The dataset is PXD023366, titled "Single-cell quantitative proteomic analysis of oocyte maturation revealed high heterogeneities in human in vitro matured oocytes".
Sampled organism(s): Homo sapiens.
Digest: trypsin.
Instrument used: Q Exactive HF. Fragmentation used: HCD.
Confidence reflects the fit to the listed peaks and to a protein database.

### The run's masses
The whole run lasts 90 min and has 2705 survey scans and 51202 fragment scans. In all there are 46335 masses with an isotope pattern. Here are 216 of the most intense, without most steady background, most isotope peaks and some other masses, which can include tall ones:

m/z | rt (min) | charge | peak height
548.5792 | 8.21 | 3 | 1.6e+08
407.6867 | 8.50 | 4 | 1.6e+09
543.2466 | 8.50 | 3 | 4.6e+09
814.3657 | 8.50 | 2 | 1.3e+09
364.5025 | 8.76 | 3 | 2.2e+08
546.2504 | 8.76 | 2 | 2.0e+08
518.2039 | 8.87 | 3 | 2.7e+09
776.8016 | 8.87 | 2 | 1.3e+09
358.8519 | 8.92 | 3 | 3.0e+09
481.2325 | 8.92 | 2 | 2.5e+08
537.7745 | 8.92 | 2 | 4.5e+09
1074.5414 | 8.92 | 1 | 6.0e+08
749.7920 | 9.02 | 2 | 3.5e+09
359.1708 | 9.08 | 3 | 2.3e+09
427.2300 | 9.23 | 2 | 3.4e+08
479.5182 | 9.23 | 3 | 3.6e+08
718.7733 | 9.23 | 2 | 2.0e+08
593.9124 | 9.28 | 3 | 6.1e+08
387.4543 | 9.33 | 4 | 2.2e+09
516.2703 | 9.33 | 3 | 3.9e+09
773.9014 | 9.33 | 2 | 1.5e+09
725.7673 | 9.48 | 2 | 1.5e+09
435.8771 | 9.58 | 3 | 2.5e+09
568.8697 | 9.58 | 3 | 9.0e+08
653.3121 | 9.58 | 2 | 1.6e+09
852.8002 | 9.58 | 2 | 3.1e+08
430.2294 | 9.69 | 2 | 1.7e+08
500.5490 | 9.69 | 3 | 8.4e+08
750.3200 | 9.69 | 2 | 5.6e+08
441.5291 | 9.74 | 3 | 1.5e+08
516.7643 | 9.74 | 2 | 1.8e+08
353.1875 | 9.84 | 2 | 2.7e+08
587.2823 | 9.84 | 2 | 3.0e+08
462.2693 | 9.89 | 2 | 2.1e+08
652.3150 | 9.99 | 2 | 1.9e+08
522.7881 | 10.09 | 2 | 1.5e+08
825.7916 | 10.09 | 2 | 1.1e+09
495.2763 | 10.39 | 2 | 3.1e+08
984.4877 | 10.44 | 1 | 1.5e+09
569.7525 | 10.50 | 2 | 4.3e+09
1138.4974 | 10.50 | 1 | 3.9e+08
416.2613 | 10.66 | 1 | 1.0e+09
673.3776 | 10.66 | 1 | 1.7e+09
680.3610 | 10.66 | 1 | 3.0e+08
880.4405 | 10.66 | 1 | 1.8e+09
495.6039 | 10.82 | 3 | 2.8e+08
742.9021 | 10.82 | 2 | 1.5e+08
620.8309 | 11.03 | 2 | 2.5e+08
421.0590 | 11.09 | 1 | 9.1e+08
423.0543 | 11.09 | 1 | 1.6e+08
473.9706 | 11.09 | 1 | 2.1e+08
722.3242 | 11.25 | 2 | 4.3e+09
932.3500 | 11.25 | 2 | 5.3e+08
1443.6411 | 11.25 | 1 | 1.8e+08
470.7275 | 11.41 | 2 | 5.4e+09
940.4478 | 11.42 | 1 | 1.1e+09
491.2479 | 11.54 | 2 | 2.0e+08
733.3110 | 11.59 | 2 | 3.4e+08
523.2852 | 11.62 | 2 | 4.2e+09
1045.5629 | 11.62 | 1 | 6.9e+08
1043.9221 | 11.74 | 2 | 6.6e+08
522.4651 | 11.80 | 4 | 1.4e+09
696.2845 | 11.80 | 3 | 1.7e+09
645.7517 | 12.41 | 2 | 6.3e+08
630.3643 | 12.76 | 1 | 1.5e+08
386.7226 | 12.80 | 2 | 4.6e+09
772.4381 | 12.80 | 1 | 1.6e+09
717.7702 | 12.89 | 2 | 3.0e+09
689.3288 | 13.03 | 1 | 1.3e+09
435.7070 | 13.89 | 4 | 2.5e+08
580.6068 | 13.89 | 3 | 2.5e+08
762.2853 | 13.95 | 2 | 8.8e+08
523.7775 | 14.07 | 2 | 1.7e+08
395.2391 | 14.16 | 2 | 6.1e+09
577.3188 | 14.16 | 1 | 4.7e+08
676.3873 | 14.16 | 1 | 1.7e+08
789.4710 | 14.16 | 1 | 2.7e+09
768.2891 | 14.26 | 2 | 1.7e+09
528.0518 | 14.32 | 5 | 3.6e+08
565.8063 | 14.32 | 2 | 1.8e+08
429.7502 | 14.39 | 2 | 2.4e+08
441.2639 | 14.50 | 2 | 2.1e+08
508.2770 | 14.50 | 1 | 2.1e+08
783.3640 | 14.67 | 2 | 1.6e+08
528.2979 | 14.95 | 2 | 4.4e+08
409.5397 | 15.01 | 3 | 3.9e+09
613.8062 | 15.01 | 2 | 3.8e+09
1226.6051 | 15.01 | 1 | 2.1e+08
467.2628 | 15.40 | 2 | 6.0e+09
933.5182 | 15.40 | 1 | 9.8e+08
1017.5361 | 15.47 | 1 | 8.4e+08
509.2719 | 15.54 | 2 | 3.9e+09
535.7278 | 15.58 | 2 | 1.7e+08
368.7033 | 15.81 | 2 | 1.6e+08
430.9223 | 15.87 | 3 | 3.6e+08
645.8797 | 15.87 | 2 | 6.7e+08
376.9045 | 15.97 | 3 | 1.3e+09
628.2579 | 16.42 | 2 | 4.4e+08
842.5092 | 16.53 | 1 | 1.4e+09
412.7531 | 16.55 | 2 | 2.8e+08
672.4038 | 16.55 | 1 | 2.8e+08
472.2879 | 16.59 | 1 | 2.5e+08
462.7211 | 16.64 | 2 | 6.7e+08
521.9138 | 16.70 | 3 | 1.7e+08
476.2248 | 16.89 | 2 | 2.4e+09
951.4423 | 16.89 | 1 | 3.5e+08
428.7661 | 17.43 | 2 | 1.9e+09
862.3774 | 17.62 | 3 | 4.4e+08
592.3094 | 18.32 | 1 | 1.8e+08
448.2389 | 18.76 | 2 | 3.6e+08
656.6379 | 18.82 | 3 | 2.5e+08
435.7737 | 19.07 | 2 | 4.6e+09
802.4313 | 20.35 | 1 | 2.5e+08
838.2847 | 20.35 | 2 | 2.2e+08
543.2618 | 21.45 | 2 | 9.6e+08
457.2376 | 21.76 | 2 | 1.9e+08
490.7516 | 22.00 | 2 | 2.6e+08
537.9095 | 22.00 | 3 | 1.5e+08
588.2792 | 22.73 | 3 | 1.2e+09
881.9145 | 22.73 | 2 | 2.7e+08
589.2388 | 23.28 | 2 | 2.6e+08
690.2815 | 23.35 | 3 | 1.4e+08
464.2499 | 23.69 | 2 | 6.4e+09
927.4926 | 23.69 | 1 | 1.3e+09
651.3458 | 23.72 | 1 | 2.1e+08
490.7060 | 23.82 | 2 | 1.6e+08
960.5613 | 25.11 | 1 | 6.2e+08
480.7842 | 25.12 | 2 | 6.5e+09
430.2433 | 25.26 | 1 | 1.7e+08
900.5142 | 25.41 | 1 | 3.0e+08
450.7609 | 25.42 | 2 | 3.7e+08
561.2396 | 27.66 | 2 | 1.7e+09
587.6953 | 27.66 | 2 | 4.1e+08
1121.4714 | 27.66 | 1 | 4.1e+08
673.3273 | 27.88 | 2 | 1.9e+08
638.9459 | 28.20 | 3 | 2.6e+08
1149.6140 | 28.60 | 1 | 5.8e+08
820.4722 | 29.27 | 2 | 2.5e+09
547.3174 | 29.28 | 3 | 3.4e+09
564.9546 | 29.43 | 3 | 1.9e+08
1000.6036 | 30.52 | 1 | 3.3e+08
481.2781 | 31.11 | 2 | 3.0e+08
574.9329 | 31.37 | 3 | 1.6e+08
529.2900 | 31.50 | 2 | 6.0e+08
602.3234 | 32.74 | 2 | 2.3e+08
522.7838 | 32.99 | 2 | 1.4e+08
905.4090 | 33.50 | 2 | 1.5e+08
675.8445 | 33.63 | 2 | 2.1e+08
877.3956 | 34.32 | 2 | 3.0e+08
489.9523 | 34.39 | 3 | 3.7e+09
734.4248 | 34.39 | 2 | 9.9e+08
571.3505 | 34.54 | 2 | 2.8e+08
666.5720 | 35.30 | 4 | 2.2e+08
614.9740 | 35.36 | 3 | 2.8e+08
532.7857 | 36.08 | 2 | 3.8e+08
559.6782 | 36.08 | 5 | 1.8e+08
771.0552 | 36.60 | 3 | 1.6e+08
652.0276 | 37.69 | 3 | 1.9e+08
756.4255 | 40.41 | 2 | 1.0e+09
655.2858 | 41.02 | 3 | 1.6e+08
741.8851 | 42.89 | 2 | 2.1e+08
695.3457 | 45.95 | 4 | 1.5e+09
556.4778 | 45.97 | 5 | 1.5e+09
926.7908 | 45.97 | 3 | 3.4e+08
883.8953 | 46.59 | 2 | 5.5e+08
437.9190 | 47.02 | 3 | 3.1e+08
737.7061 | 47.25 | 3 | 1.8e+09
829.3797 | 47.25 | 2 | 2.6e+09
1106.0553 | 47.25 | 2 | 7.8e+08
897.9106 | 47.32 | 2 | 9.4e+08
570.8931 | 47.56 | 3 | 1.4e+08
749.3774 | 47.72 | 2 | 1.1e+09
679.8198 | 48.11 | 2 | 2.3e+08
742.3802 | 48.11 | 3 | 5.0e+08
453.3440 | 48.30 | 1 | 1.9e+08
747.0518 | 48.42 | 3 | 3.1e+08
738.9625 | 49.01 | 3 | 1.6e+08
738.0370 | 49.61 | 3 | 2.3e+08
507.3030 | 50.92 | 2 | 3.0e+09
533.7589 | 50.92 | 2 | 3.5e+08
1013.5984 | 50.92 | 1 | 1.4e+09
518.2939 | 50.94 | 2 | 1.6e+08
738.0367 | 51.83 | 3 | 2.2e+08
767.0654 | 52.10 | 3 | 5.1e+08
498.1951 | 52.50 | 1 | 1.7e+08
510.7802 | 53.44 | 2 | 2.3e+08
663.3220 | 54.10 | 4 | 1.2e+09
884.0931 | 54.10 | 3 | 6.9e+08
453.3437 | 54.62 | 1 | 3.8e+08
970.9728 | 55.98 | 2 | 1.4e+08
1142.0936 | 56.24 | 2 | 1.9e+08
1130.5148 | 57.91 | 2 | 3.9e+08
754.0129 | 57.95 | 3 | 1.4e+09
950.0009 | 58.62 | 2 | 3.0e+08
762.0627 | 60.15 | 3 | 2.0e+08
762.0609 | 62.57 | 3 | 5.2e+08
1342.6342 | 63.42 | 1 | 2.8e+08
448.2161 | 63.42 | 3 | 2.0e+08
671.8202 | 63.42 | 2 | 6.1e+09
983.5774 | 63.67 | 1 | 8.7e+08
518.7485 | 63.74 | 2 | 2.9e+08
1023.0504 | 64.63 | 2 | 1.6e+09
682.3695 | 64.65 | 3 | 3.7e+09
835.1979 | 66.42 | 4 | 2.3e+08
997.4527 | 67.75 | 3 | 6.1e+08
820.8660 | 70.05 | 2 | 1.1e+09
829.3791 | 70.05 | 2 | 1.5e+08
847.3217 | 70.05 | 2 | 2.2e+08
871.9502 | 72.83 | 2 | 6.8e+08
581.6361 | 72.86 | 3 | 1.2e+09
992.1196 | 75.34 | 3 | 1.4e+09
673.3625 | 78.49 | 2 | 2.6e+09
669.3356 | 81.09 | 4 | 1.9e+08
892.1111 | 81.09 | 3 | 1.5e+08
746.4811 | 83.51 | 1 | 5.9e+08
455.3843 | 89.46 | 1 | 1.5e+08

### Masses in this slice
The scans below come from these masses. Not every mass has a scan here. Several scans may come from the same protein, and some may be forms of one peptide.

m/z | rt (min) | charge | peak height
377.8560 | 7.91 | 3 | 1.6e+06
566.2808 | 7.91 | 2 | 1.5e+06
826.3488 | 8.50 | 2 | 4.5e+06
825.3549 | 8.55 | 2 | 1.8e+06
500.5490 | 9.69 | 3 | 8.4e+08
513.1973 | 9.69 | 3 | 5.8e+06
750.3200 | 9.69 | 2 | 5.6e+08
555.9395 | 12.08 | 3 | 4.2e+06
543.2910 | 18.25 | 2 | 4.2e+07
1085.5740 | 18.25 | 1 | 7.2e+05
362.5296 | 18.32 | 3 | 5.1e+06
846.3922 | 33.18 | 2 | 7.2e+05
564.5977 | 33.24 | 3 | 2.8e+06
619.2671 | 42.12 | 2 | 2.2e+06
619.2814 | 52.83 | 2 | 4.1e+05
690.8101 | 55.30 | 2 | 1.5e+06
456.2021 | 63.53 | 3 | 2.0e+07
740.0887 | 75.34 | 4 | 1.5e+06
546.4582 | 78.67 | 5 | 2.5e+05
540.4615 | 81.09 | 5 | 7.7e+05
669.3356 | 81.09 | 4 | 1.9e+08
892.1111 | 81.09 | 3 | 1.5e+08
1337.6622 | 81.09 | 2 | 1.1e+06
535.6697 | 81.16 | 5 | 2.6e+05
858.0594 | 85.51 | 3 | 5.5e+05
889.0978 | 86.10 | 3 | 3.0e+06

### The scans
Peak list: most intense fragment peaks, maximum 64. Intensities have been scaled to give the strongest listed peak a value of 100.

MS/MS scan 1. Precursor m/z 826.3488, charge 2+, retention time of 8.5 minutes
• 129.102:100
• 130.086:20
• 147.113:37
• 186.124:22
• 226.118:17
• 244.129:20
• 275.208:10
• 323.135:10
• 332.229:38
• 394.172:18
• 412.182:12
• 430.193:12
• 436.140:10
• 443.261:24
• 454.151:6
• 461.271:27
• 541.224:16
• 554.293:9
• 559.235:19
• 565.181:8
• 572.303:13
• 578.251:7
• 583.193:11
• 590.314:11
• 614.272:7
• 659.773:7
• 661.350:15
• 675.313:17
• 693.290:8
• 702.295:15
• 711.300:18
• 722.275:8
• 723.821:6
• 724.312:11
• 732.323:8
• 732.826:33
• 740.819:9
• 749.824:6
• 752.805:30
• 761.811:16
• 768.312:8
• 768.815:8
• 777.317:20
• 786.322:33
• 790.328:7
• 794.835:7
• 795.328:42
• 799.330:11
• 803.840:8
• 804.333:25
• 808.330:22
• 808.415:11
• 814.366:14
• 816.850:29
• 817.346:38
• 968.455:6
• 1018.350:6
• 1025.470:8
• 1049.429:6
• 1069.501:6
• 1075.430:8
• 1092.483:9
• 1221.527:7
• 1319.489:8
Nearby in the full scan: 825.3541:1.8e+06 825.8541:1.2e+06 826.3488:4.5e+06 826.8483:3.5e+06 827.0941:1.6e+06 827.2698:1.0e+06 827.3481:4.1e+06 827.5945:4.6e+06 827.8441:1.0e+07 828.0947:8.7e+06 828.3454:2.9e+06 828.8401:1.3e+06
Sequence: unknown

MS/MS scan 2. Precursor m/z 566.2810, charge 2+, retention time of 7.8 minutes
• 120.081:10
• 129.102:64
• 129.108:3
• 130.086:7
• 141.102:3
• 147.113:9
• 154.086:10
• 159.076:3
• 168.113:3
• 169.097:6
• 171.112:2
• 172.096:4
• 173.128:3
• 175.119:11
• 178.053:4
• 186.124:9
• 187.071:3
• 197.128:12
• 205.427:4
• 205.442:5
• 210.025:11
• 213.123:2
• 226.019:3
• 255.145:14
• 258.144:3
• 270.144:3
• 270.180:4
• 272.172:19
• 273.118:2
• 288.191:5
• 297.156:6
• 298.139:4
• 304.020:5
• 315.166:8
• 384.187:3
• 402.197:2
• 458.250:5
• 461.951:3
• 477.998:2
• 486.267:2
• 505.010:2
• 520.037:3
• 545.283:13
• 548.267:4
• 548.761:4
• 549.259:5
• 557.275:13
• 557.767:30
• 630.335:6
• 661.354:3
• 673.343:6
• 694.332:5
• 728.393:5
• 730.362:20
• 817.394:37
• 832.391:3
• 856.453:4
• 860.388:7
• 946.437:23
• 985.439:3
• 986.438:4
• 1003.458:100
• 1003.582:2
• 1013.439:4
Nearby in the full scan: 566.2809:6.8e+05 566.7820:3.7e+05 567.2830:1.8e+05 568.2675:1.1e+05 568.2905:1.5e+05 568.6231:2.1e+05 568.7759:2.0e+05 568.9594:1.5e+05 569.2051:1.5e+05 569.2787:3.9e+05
Sequence: KGESGQSWPR [secure, 99%]
Protein: Prostaglandin E synthase 3 (PTGES3, Q15185)
Peak identities: 175.119: y1, 272.172: y2, 458.250: y3, 545.283: y4, 673.343: y5, 730.362: y6, 817.394: y7, 946.437: y8, 1003.458: y9, 186.124: b2, 315.166: b3, 402.197: b4, 860.388: b8, 255.145: y2-NH3, 985.439: y9-H2O, 986.438: y9-NH3, 168.113: b2-H2O, 169.097: b2-NH3, 297.156: b3-H2O, 298.139: b3-NH3, 384.187: b4-H2O, 832.391: a8, 557.275: precursor-H2O++, 557.767: precursor-NH3++, 159.076: internal GE-CO, 187.071: internal GE, 273.118: internal SGQ

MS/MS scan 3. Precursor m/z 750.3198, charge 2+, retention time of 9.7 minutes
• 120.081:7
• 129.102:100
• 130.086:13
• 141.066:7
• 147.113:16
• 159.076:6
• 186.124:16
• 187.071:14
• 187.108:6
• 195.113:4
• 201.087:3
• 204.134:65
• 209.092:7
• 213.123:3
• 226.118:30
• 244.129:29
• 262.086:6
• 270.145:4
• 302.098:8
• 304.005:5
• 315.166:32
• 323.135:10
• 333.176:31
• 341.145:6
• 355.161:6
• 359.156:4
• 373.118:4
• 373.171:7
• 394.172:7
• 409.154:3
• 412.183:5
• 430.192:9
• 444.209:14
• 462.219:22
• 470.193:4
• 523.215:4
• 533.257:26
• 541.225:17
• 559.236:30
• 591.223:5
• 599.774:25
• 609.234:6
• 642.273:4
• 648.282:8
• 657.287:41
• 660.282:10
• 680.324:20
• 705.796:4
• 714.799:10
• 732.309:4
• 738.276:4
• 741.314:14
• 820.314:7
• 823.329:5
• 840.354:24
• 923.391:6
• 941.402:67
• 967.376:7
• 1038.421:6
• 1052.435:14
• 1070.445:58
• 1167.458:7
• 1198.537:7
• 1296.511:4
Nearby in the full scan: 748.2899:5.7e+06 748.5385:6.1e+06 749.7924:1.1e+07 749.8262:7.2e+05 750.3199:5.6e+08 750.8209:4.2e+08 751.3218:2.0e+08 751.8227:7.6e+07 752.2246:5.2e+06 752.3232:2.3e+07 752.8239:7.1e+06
Sequence: ADDKETC(+57.02)FAEEGK [secure, 99%]
Protein: Albumin (ALB, P02768)
Peak identities: 147.113: y1, 204.134: y2, 333.176: y3, 462.219: y4, 533.257: y5, 680.324: y6, 840.354: y7, 941.402: y8, 1070.445: y9, 1198.537: y10, 599.774: y10++, 657.287: y11++, 714.799: y12++, 187.071: b2, 302.098: b3, 430.192: b4, 559.236: b5, 660.282: b6, 820.314: b7, 967.376: b8, 1038.421: b9, 1167.458: b10, 1296.511: b11, 129.102: y1-H2O, 130.086: y1-NH3, 186.124: y2-H2O, 187.108: y2-NH3, 315.166: y3-H2O, 444.209: y4-H2O, 823.329: y7-NH3, 923.391: y8-H2O, 1052.435: y9-H2O, 648.282: y11-H2O++, 705.796: y12-H2O++, 412.183: b4-H2O, 541.225: b5-H2O, 642.273: b6-H2O, 159.076: a2, 741.314: precursor-H2O++, 201.087: internal AE, 244.129: internal DK, 262.086: internal TC(+57.02), 355.161: internal DKE-H2O, 359.156: internal DDK, 373.171: internal DKE, 409.154: internal TC(+57.02)F, 120.081: immonium F

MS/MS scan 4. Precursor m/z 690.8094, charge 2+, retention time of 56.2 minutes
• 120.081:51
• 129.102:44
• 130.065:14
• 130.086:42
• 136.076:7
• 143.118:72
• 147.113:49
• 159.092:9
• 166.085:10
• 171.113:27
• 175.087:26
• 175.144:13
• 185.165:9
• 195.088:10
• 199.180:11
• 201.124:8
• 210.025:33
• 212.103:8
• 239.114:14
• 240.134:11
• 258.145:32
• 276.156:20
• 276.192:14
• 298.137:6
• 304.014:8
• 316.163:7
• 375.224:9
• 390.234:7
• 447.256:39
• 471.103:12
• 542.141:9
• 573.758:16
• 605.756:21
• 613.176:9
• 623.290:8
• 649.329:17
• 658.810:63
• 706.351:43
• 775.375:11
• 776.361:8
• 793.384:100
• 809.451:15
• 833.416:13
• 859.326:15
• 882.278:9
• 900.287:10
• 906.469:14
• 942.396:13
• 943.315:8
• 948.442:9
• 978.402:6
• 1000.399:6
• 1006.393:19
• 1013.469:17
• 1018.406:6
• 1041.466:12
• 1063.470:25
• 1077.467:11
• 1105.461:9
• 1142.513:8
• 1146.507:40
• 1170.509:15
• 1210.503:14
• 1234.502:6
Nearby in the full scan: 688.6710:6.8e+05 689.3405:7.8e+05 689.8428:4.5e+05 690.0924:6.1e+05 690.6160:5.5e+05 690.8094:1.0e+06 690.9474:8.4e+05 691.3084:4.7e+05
Sequence: AVM(+15.99)DDFAAFVEK plus a sodium ion in place of a proton (+21.982 Da), site not determined [probable, 90%]
Protein: Albumin (ALB, P02768)
Peak identities: 147.113: y1, 276.156: y2, 375.224: y3, 948.442: y8, 1063.470: y9, 1210.503: y10, 605.756: y10++, 171.113: b2, 859.326: b8, 1006.393: b9, 1105.461: b10, 1234.502: b11, 129.102: y1-H2O, 130.086: y1-NH3, 258.145: y2-H2O, 1146.507: y10-CH4SO, 573.758: y10-CH4SO++, 942.396: b9-CH4SO, 1041.466: b10-CH4SO, 1170.509: b11-CH4SO, 143.118: a2, 978.402: a9, 1077.467: a10, 658.810: precursor-CH4SO++, 120.081: immonium F

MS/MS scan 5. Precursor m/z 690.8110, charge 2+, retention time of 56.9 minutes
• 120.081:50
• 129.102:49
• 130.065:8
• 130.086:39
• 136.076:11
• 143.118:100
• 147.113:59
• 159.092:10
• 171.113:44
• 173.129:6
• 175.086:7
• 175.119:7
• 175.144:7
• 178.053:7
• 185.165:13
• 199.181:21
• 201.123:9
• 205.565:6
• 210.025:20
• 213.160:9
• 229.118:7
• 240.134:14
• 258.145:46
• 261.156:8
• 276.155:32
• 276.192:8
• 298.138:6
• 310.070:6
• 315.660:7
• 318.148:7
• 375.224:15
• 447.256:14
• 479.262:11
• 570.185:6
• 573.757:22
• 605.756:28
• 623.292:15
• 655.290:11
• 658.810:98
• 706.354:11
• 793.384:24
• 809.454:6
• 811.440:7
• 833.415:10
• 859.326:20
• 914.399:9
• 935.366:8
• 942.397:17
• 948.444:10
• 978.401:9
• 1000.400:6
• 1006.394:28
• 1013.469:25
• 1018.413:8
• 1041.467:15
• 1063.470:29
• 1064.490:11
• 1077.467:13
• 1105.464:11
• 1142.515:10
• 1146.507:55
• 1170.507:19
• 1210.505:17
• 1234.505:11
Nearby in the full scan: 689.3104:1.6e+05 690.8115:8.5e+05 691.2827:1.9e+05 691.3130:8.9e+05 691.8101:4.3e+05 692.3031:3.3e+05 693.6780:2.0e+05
The same precursor as scan 4. A modification may sit on another residue here, which would move the fragments between the two sites. Recurring here: that scan's b10, b11, y1, y2, y3, y9, y10 and y10++.
Sequence: AVM(+15.99)DDFAAFVEK plus a sodium ion in place of a proton (+21.982 Da), site not determined [probable, 90%]
Protein: Albumin (ALB, P02768)
Peak identities: 147.113: y1, 276.155: y2, 375.224: y3, 811.440: y7, 1063.470: y9, 1210.505: y10, 605.756: y10++, 655.290: y11++, 171.113: b2, 318.148: b3, 570.185: b5, 859.326: b8, 1006.394: b9, 1105.464: b10, 1234.505: b11, 129.102: y1-H2O, 130.086: y1-NH3, 258.145: y2-H2O, 1146.507: y10-CH4SO, 573.757: y10-CH4SO++, 623.292: y11-CH4SO++, 942.397: b9-CH4SO, 1041.467: b10-CH4SO, 1170.507: b11-CH4SO, 143.118: a2, 978.401: a9, 1077.467: a10, 658.810: precursor-CH4SO++, 201.123: internal VE-CO, 229.118: internal VE, 120.081: immonium F

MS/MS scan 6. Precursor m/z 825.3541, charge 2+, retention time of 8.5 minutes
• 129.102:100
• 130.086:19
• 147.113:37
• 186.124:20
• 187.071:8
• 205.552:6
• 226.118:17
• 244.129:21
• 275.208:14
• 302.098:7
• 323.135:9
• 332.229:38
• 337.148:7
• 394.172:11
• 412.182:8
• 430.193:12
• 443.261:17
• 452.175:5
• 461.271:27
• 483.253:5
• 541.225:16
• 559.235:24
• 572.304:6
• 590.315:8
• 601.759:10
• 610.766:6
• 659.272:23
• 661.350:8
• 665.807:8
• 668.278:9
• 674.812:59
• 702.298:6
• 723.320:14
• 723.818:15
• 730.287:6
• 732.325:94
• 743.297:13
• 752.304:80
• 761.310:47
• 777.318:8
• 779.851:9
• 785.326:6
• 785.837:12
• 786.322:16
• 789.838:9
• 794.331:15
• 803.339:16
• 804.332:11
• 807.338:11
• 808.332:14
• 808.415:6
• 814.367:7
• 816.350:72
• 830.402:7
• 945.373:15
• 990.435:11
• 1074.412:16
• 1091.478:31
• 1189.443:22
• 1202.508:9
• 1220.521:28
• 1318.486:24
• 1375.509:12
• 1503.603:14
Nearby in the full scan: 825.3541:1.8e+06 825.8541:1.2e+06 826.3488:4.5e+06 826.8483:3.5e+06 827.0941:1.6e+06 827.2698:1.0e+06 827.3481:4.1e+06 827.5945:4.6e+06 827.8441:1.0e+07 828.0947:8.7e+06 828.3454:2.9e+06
Sequence: no peptide assigned

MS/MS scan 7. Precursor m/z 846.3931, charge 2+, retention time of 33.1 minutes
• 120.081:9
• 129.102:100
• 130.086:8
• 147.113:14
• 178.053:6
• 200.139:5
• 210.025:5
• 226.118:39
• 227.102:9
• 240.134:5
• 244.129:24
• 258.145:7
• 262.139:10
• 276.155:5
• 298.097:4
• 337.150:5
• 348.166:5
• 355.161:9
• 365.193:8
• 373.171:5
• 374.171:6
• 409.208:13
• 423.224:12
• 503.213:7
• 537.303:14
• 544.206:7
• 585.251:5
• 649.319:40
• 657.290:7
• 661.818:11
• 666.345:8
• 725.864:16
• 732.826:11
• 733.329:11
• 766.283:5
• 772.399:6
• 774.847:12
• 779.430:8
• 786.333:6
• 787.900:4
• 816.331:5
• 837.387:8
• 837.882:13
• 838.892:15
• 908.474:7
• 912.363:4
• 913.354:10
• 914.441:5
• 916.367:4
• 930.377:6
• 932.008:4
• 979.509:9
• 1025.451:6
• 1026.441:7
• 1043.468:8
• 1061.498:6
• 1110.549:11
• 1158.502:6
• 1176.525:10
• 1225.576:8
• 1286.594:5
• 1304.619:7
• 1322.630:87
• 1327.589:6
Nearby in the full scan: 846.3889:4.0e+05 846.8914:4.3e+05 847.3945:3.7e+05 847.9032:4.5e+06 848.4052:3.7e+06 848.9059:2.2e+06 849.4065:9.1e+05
Sequence: QVHC(+57.02)EEFIPEFEK [secure, 99%]
Protein: Tubulin--tyrosine ligase-like protein 12 (TTLL12, Q14166)
Peak identities: 147.113: y1, 276.155: y2, 423.224: y3, 649.319: y5, 1327.589: y10, 732.826: y11++, 365.193: b3, 930.377: b7, 1043.468: b8, 129.102: y1-H2O, 130.086: y1-NH3, 258.145: y2-H2O, 348.166: b3-NH3, 766.283: b6-NH3, 912.363: b7-H2O, 913.354: b7-NH3, 1025.451: b8-H2O, 1026.441: b8-NH3, 200.139: a2, 837.387: precursor-H2O++, 837.882: precursor-NH3++, 374.171: internal PEF, 503.213: internal PEFE, 120.081: immonium F, 733.329: y11++ iso1

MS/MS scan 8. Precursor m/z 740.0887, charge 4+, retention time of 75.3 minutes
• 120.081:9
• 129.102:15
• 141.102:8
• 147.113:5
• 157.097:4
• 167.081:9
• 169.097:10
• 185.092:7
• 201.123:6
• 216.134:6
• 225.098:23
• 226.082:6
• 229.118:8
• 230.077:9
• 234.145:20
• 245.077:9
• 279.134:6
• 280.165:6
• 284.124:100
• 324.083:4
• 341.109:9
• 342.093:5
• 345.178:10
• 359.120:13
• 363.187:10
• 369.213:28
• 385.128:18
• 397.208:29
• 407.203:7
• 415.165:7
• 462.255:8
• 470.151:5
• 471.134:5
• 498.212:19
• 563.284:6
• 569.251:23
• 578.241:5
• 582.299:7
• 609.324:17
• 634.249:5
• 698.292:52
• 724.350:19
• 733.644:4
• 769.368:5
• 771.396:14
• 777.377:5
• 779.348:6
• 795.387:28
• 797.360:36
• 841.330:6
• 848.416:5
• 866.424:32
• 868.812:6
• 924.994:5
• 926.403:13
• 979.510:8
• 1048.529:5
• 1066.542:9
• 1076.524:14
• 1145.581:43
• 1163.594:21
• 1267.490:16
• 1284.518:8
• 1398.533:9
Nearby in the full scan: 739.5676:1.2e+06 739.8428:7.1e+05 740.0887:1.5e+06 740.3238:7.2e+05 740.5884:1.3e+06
Sequence: unidentified

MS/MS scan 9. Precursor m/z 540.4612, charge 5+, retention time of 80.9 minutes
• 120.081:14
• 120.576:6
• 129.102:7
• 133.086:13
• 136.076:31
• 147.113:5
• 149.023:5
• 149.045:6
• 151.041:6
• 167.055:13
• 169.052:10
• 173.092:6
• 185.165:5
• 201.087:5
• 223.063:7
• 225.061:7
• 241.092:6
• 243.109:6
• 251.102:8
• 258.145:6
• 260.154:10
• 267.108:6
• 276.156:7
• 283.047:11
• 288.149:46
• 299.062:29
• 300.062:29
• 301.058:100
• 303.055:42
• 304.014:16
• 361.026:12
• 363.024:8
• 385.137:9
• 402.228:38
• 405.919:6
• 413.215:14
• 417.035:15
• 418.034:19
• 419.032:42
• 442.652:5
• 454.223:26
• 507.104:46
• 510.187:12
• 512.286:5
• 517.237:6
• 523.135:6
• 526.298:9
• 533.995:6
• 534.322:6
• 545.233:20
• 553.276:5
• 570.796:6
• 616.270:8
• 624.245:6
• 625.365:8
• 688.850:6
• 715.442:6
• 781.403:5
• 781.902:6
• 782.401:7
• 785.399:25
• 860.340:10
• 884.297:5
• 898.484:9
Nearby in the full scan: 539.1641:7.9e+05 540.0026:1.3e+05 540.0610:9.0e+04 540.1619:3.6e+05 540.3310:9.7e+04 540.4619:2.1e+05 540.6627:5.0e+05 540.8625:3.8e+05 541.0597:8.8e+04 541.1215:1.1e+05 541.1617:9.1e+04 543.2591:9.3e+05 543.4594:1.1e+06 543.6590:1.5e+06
Sequence: RMPC(+57.02)AEDYLSVVLNQLC(+57.02)VLHEK, carrying an aluminium ion in place of three protons (+23.958 Da) at an undetermined site [probable, 90%]
Protein: Albumin (ALB, P02768)
Peak identities: 147.113: y1, 276.156: y2, 413.215: y3, 526.298: y4, 625.365: y5, 785.399: y6, 898.484: y7, 570.796: y9++, 288.149: b2, 545.233: b4, 616.270: b5, 385.137: b6++, 884.297: b7, 442.652: b7++, 624.245: b10++, 129.102: y1-H2O, 258.145: y2-H2O, 260.154: a2, 517.237: a4, 136.076: immonium Y

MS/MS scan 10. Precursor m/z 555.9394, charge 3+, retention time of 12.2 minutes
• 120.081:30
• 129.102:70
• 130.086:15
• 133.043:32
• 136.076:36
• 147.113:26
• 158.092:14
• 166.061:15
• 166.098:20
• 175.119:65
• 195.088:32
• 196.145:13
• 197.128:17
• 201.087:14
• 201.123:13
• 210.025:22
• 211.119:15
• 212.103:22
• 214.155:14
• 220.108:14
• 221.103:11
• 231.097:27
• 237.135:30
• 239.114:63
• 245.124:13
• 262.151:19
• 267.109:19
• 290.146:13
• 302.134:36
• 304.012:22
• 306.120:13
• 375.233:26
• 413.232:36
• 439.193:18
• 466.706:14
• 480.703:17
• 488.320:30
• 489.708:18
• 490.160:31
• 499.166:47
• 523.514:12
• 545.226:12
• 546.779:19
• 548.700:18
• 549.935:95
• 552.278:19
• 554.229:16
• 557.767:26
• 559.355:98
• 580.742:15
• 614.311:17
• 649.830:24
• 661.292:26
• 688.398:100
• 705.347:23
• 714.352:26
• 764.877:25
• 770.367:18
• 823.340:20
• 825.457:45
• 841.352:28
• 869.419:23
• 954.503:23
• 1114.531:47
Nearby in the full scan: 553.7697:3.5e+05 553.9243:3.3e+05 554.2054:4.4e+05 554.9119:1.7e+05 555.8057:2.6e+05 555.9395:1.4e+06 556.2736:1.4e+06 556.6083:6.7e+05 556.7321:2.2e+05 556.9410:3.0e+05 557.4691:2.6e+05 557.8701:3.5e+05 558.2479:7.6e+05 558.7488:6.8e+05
Sequence: HTEAIC(+57.02)EHEALLSR [secure, 99%]
Protein: Probable inactive 1-aminocyclopropane-1-carboxylate synthase-like protein 2 (ACCSL, Q4AC99)
Peak identities: 175.119: y1, 262.151: y2, 375.233: y3, 488.320: y4, 559.355: y5, 688.398: y6, 825.457: y7, 413.232: y7++, 954.503: y8, 1114.531: y9, 557.767: y9++, 614.311: y10++, 649.830: y11++, 714.352: y12++, 764.877: y13++, 239.114: b2, 439.193: b4, 552.278: b5, 841.352: b7, 489.708: b8++, 554.229: b9++, 158.092: y1-NH3, 245.124: y2-NH3, 705.347: y12-H2O++, 221.103: b2-H2O, 823.340: b7-H2O, 480.703: b8-H2O++, 545.226: b9-H2O++, 580.742: b10-H2O++, 211.119: a2, 549.935: precursor-H2O+++, 201.087: internal EA, 201.123: internal LS, 231.097: internal TE, 267.109: internal EH, 302.134: internal TEA, 133.043: immonium C(cam)

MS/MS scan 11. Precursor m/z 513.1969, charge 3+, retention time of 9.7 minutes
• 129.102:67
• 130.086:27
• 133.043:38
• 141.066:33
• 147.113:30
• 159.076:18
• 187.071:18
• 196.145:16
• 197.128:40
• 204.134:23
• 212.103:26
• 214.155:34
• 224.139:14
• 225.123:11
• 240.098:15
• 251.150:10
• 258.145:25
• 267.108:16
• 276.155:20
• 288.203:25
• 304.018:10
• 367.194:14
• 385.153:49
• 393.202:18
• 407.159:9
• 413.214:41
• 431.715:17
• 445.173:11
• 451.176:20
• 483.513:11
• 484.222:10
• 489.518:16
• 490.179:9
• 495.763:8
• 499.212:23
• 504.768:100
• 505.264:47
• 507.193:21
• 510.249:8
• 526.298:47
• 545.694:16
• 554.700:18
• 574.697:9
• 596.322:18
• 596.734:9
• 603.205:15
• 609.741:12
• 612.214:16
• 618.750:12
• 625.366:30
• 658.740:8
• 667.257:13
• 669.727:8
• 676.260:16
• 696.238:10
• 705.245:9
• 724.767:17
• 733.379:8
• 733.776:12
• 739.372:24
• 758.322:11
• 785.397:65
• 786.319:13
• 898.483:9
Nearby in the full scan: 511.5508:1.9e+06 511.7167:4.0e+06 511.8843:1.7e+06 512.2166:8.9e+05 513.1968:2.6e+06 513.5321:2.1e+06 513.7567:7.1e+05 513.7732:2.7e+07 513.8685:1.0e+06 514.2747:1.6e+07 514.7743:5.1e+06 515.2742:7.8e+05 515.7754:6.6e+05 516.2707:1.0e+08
Compared with scan 3, the neutral mass is about 37.94 Da heavier. Shared peaks include scan 3's b2, y1 and y2. Moved by the same mass, divided by the ion's charge: that scan's y10++ to 618.750, y11++ to 676.260, y12++ to 733.776.
Sequence: ADDKETC(+57.02)FAEEGK with a calcium ion in place of two protons (+37.947 Da) (unlocalised) [probable, 90%]
Protein: Albumin (ALB, P02768)
Peak identities: 147.113: y1, 204.134: y2, 490.179: y8++, 554.700: y9++, 618.750: y10++, 676.260: y11++, 451.176: y11+++, 733.776: y12++, 489.518: y12+++, 187.071: b2, 603.205: b10++, 696.238: b12++, 129.102: y1-H2O, 130.086: y1-NH3, 545.694: y9-H2O++, 609.741: y10-H2O++, 667.257: y11-H2O++, 724.767: y12-H2O++, 159.076: a2, 507.193: precursor-H2O+++, 133.043: immonium C(cam)

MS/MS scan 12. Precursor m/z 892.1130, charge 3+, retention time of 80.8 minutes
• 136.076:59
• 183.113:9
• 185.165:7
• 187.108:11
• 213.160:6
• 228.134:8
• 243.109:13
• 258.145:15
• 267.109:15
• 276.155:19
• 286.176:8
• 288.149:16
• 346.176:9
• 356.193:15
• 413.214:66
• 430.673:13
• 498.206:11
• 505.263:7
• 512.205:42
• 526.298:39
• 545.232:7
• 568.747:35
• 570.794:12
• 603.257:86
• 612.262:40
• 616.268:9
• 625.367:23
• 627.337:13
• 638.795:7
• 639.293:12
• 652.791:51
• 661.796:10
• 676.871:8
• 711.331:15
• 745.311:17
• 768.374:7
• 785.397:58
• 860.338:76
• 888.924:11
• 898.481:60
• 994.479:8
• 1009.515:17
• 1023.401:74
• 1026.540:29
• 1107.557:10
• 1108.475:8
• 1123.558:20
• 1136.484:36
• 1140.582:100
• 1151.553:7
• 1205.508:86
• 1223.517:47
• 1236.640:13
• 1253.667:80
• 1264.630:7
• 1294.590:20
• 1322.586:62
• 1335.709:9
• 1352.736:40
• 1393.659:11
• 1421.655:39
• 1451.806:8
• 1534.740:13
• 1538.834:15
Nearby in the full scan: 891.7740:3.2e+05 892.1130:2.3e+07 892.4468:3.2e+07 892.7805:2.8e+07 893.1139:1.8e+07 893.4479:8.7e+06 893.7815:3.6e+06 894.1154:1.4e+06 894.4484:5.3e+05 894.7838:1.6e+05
Relative to scan 9, this peptide measures about 23.95 Da lighter. Recurring here: that scan's b5, y2, y3, y4, y5, y6, y7 and y9++. Shifted by that mass, divided by the ion's charge: that scan's b7 to 860.338, b7++ to 430.673, b10++ to 612.262.
Sequence: RMPC(+57.02)AEDYLSVVLNQLC(+57.02)VLHEK [secure, 99%]
Protein: Albumin (ALB, P02768)
Peak identities: 276.155: y2, 413.214: y3, 526.298: y4, 625.367: y5, 785.397: y6, 898.481: y7, 1026.540: y8, 1140.582: y9, 570.794: y9++, 1253.667: y10, 627.337: y10++, 1352.736: y11, 676.871: y11++, 1451.806: y12, 1538.834: y13, 288.149: b2, 545.232: b4, 616.268: b5, 745.311: b6, 860.338: b7, 430.673: b7++, 1023.401: b8, 512.205: b8++, 1136.484: b9, 568.747: b9++, 1223.517: b10, 612.262: b10++, 1322.586: b11, 661.796: b11++, 1421.655: b12, 711.331: b12++, 1534.740: b13, 888.924: b15++, 258.145: y2-H2O, 768.374: y6-NH3, 1009.515: y8-NH3, 505.263: y8-NH3++, 1123.558: y9-NH3, 1236.640: y10-NH3, 1335.709: y11-NH3, 1205.508: b10-H2O, 603.257: b10-H2O++, 652.791: b11-H2O++, 1294.590: a11, 1393.659: a12, 185.165: internal VL-CO, 187.108: internal SV, 213.160: internal VL, 228.134: internal LN, 243.109: internal NQ, 267.109: internal HE, 286.176: internal SVV, 356.193: internal LNQ, 136.076: immonium Y

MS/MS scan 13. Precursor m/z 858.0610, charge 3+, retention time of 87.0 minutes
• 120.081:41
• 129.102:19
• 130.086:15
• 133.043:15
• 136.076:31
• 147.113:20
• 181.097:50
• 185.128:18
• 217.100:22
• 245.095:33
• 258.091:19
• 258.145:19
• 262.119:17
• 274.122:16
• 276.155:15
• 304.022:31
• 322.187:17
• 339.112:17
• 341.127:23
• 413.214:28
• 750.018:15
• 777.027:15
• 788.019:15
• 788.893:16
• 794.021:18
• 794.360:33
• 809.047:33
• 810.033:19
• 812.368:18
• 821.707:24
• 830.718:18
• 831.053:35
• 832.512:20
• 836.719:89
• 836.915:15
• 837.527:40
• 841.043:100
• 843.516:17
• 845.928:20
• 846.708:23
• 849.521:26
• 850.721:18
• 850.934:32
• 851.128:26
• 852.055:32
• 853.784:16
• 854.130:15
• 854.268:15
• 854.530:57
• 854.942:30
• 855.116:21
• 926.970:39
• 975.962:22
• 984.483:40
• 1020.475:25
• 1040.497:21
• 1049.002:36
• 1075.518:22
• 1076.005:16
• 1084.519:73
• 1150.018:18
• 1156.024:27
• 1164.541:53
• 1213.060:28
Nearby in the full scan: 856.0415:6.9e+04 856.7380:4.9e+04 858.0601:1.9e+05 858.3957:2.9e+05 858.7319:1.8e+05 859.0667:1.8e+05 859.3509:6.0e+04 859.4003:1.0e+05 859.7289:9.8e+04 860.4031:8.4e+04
Sequence: unassigned

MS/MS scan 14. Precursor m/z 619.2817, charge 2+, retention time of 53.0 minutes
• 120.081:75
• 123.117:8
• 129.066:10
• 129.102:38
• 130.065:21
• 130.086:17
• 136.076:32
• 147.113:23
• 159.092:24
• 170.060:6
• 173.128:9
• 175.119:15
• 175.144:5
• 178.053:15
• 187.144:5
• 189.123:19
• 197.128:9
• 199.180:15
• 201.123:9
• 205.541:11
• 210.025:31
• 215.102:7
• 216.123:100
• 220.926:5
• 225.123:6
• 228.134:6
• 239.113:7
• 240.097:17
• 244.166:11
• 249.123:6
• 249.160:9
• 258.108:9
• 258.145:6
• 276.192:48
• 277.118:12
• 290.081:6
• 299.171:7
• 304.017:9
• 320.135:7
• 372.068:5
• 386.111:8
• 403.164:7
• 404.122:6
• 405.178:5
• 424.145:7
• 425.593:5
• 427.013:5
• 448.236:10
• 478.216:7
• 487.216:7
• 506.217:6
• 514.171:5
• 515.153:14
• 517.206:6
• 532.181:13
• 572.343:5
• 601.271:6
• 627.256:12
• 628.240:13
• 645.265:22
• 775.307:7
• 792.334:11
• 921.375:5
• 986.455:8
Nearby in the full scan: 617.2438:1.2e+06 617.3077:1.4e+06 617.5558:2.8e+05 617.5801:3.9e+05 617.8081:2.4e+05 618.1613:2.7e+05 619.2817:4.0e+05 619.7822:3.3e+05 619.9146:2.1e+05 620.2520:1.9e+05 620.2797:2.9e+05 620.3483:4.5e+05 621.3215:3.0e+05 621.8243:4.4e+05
Sequence: QNC(+57.02)ELFEQLG [secure, 99%]
Protein: Albumin (ALB, P02768)
Peak identities: 189.123: y2, 532.181: b4, 645.265: b5, 792.334: b6, 921.375: b7, 299.171: y3-H2O, 386.111: b3-NH3, 514.171: b4-H2O, 515.153: b4-NH3, 627.256: b5-H2O, 628.240: b5-NH3, 775.307: b6-NH3, 403.164: internal C(+57.02)EL, 404.122: internal NC(+57.02)E, 405.178: internal FEQ, 517.206: internal NC(+57.02)EL, 120.081: immonium F

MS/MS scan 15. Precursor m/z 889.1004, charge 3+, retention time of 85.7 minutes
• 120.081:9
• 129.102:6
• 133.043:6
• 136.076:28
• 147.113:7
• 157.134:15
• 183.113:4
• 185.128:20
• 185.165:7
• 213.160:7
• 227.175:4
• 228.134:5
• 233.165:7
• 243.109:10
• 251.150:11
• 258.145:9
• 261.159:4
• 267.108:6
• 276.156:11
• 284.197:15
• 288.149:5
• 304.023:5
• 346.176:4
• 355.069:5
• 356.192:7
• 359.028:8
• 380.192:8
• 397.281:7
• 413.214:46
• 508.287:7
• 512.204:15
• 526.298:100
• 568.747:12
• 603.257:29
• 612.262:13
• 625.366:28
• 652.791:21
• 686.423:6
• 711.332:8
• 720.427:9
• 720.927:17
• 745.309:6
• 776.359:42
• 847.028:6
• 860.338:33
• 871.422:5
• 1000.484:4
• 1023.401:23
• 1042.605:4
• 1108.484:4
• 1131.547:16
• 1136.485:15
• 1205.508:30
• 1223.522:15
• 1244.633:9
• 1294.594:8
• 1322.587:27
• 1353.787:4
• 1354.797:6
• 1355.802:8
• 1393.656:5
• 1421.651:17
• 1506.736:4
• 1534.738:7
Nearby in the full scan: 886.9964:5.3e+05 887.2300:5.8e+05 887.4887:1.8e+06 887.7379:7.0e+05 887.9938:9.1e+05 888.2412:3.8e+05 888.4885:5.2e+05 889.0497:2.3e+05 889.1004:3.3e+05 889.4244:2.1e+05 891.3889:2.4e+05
Relative to scan 12, this peptide measures about 9.04 Da lighter. The peaks in common include scan 12's b11, b12, b12++, b13, y2, y3, y4 and y5. Shifted by that mass: that scan's y6 to 776.359, y9 to 1131.547, y10 to 1244.633.
Sequence: RMPC(+57.02)AEDYLSVVLNQLC(+47.98)VLHEK [probable, 90%]
Protein: Albumin (ALB, P02768)
Peak identities: 147.113: y1, 276.156: y2, 413.214: y3, 526.298: y4, 625.366: y5, 776.359: y6, 1131.547: y9, 1244.633: y10, 288.149: b2, 745.309: b6, 860.338: b7, 1023.401: b8, 512.204: b8++, 1136.485: b9, 568.747: b9++, 1223.522: b10, 612.262: b10++, 1322.587: b11, 1421.651: b12, 711.332: b12++, 1534.738: b13, 129.102: y1-H2O, 258.145: y2-H2O, 508.287: y4-H2O, 1000.484: y8-NH3, 1205.508: b10-H2O, 603.257: b10-H2O++, 652.791: b11-H2O++, 1108.484: a9, 1294.594: a11, 1393.656: a12, 1506.736: a13, 185.165: internal VL-CO, 213.160: internal VL, 228.134: internal LN, 243.109: internal NQ, 251.150: internal LH, 267.108: internal HE, 356.192: internal LNQ, 380.192: internal LHE, 133.043: immonium C(cam), 136.076: immonium Y

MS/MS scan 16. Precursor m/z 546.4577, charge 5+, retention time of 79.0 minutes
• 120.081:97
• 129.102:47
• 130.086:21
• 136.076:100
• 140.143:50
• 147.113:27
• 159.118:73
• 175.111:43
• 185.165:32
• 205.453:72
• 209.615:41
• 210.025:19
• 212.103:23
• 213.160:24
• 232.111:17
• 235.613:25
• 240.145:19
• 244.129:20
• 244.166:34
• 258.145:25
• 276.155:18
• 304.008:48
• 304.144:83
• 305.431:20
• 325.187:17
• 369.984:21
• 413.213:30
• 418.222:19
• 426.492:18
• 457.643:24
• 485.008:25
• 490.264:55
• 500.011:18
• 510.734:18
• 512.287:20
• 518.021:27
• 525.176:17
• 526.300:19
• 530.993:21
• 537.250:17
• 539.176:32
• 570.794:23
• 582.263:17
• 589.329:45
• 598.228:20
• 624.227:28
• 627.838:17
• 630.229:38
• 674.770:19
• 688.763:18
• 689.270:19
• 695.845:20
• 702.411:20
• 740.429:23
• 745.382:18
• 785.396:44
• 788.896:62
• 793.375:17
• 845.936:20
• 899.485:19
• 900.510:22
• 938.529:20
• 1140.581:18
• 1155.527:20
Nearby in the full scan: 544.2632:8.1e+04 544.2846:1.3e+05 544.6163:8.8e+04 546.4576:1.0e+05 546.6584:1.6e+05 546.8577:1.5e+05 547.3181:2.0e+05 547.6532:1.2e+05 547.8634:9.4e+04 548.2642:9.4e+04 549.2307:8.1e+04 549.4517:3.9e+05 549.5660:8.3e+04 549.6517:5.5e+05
Sequence: RM(+15.99)PC(+57.02)AEDYLSVVLNQLC(+57.02)VLHEK + a calcium ion in place of two protons (+37.947 Da) (site open) [uncertain, 40%]
Protein: Albumin (ALB, P02768), if the peptide is right
Peak identities: 147.113: y1, 276.155: y2, 413.213: y3, 526.300: y4, 785.396: y6, 1140.581: y9, 570.794: y9++, 304.144: b2, 457.643: b7++, 539.176: b8++, 688.763: b11++, 129.102: y1-H2O, 130.086: y1-NH3, 258.145: y2-H2O, 899.485: y15-NH3++, 1155.527: y19-H2O++, 240.145: b2-CH4SO, 630.229: b10-H2O++, 136.076: immonium Y, 689.270: b11++ iso1

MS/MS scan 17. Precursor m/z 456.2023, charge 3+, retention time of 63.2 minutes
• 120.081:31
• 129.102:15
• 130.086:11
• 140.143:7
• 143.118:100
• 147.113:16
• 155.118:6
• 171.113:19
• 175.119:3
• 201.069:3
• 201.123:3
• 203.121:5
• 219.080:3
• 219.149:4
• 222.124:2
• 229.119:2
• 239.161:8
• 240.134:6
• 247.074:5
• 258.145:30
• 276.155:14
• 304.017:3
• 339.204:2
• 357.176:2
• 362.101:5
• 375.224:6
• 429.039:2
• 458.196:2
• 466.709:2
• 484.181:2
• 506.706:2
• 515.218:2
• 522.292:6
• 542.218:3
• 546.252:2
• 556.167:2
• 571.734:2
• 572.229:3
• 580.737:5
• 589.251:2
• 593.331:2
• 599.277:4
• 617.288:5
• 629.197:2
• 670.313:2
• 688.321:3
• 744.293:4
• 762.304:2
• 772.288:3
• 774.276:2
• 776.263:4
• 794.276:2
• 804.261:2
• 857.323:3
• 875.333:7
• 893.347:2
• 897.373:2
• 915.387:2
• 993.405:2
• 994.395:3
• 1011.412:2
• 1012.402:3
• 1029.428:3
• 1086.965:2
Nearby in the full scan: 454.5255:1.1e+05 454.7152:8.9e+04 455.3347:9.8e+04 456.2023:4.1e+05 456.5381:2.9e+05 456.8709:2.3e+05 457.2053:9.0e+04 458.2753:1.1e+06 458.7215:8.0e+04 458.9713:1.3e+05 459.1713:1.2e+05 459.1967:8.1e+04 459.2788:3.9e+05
Compared with scan 4, this peptide measures about 14.02 Da lighter. Recurring here: that scan's b2, y1, y2 and y3.
Sequence: AVMDDFAAFVEK with an aluminium ion in place of three protons (+23.958 Da) (unlocalised) [probable, 90%]
Protein: Albumin (ALB, P02768)
Peak identities: 147.113: y1, 276.155: y2, 375.224: y3, 522.292: y4, 593.331: y5, 171.113: b2, 556.167: b5, 774.276: b7, 129.102: y1-H2O, 130.086: y1-NH3, 258.145: y2-H2O, 143.118: a2, 201.123: internal VE-CO, 229.119: internal VE, 120.081: immonium F

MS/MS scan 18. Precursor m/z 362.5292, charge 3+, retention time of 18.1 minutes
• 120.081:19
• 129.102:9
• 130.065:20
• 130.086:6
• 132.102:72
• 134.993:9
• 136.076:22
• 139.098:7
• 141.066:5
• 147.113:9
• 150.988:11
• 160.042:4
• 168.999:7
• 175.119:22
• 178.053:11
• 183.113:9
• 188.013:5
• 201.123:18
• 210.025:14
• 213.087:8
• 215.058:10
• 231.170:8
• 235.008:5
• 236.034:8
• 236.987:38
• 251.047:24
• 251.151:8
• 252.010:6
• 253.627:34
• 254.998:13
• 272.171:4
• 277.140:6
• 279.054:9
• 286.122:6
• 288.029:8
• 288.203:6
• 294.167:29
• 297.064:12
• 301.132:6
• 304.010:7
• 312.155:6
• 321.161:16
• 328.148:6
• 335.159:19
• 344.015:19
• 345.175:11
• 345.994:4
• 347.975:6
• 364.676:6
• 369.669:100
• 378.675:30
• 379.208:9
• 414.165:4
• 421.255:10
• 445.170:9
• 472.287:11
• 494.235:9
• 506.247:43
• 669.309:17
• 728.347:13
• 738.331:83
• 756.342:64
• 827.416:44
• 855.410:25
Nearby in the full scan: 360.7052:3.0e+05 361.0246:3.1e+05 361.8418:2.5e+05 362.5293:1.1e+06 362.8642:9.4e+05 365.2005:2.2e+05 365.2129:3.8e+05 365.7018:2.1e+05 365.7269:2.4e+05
Sequence: RHPDYSVVL [secure, 99%]
Protein: Albumin (ALB, P02768)
Peak identities: 132.102: y1, 231.170: y2, 294.167: b2, 506.247: b4, 253.627: b4++, 669.309: b5, 335.159: b5++, 756.342: b6, 378.675: b6++, 855.410: b7, 277.140: b2-NH3, 738.331: b6-H2O, 369.669: b6-H2O++, 728.347: a6, 827.416: a7, 213.087: internal PD, 136.076: immonium Y

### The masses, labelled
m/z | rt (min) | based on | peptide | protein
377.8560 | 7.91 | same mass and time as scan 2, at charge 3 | KGESGQSWPR | PTGES3
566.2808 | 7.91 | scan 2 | KGESGQSWPR | PTGES3
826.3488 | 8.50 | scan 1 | unlabelled | -
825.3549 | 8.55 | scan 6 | unlabelled | -
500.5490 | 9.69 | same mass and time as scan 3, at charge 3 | ADDKETC(+57.02)FAEEGK | ALB
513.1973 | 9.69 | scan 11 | ADDKETC(+57.02)FAEEGK + a calcium ion in place of two protons (+37.947 Da) (site open) | ALB
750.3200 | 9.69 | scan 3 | ADDKETC(+57.02)FAEEGK | ALB
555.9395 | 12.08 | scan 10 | HTEAIC(+57.02)EHEALLSR | ACCSL
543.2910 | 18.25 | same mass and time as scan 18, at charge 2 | RHPDYSVVL | ALB
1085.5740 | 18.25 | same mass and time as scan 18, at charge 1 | RHPDYSVVL | ALB
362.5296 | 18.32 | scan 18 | RHPDYSVVL | ALB
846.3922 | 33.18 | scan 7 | QVHC(+57.02)EEFIPEFEK | TTLL12
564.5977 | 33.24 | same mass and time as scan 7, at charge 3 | QVHC(+57.02)EEFIPEFEK | TTLL12
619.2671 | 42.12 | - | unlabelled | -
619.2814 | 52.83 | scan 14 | QNC(+57.02)ELFEQLG | ALB
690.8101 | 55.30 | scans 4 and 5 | AVM(+15.99)DDFAAFVEK, carrying a sodium ion in place of a proton (+21.982 Da) at an undetermined site | ALB
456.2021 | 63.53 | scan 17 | AVMDDFAAFVEK plus an aluminium ion in place of three protons (+23.958 Da), site not determined | ALB
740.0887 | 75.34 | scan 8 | unlabelled | -
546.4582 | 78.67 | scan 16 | RM(+15.99)PC(+57.02)AEDYLSVVLNQLC(+57.02)VLHEK plus a calcium ion in place of two protons (+37.947 Da), site not determined (only a guess) | ALB, if the peptide is right
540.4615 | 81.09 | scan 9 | RMPC(+57.02)AEDYLSVVLNQLC(+57.02)VLHEK + an aluminium ion in place of three protons (+23.958 Da) (site open) | ALB
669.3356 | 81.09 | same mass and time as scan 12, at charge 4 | RMPC(+57.02)AEDYLSVVLNQLC(+57.02)VLHEK | ALB
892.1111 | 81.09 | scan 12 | RMPC(+57.02)AEDYLSVVLNQLC(+57.02)VLHEK | ALB
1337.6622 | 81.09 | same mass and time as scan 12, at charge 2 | RMPC(+57.02)AEDYLSVVLNQLC(+57.02)VLHEK | ALB
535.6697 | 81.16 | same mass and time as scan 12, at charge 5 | RMPC(+57.02)AEDYLSVVLNQLC(+57.02)VLHEK | ALB
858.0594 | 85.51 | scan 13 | unlabelled | -
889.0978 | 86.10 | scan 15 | RMPC(+57.02)AEDYLSVVLNQLC(+47.98)VLHEK | ALB

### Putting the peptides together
- Scans 3, 4, 5, 9, 11, 12, 14, 15, 17 and 18: 5 peptides of Albumin (ALB, P02768). These scans cover residues 361-369, 414-423, 469-490, 570-581 and 585-597 of its 609 residues. Scan 16 may belong here too.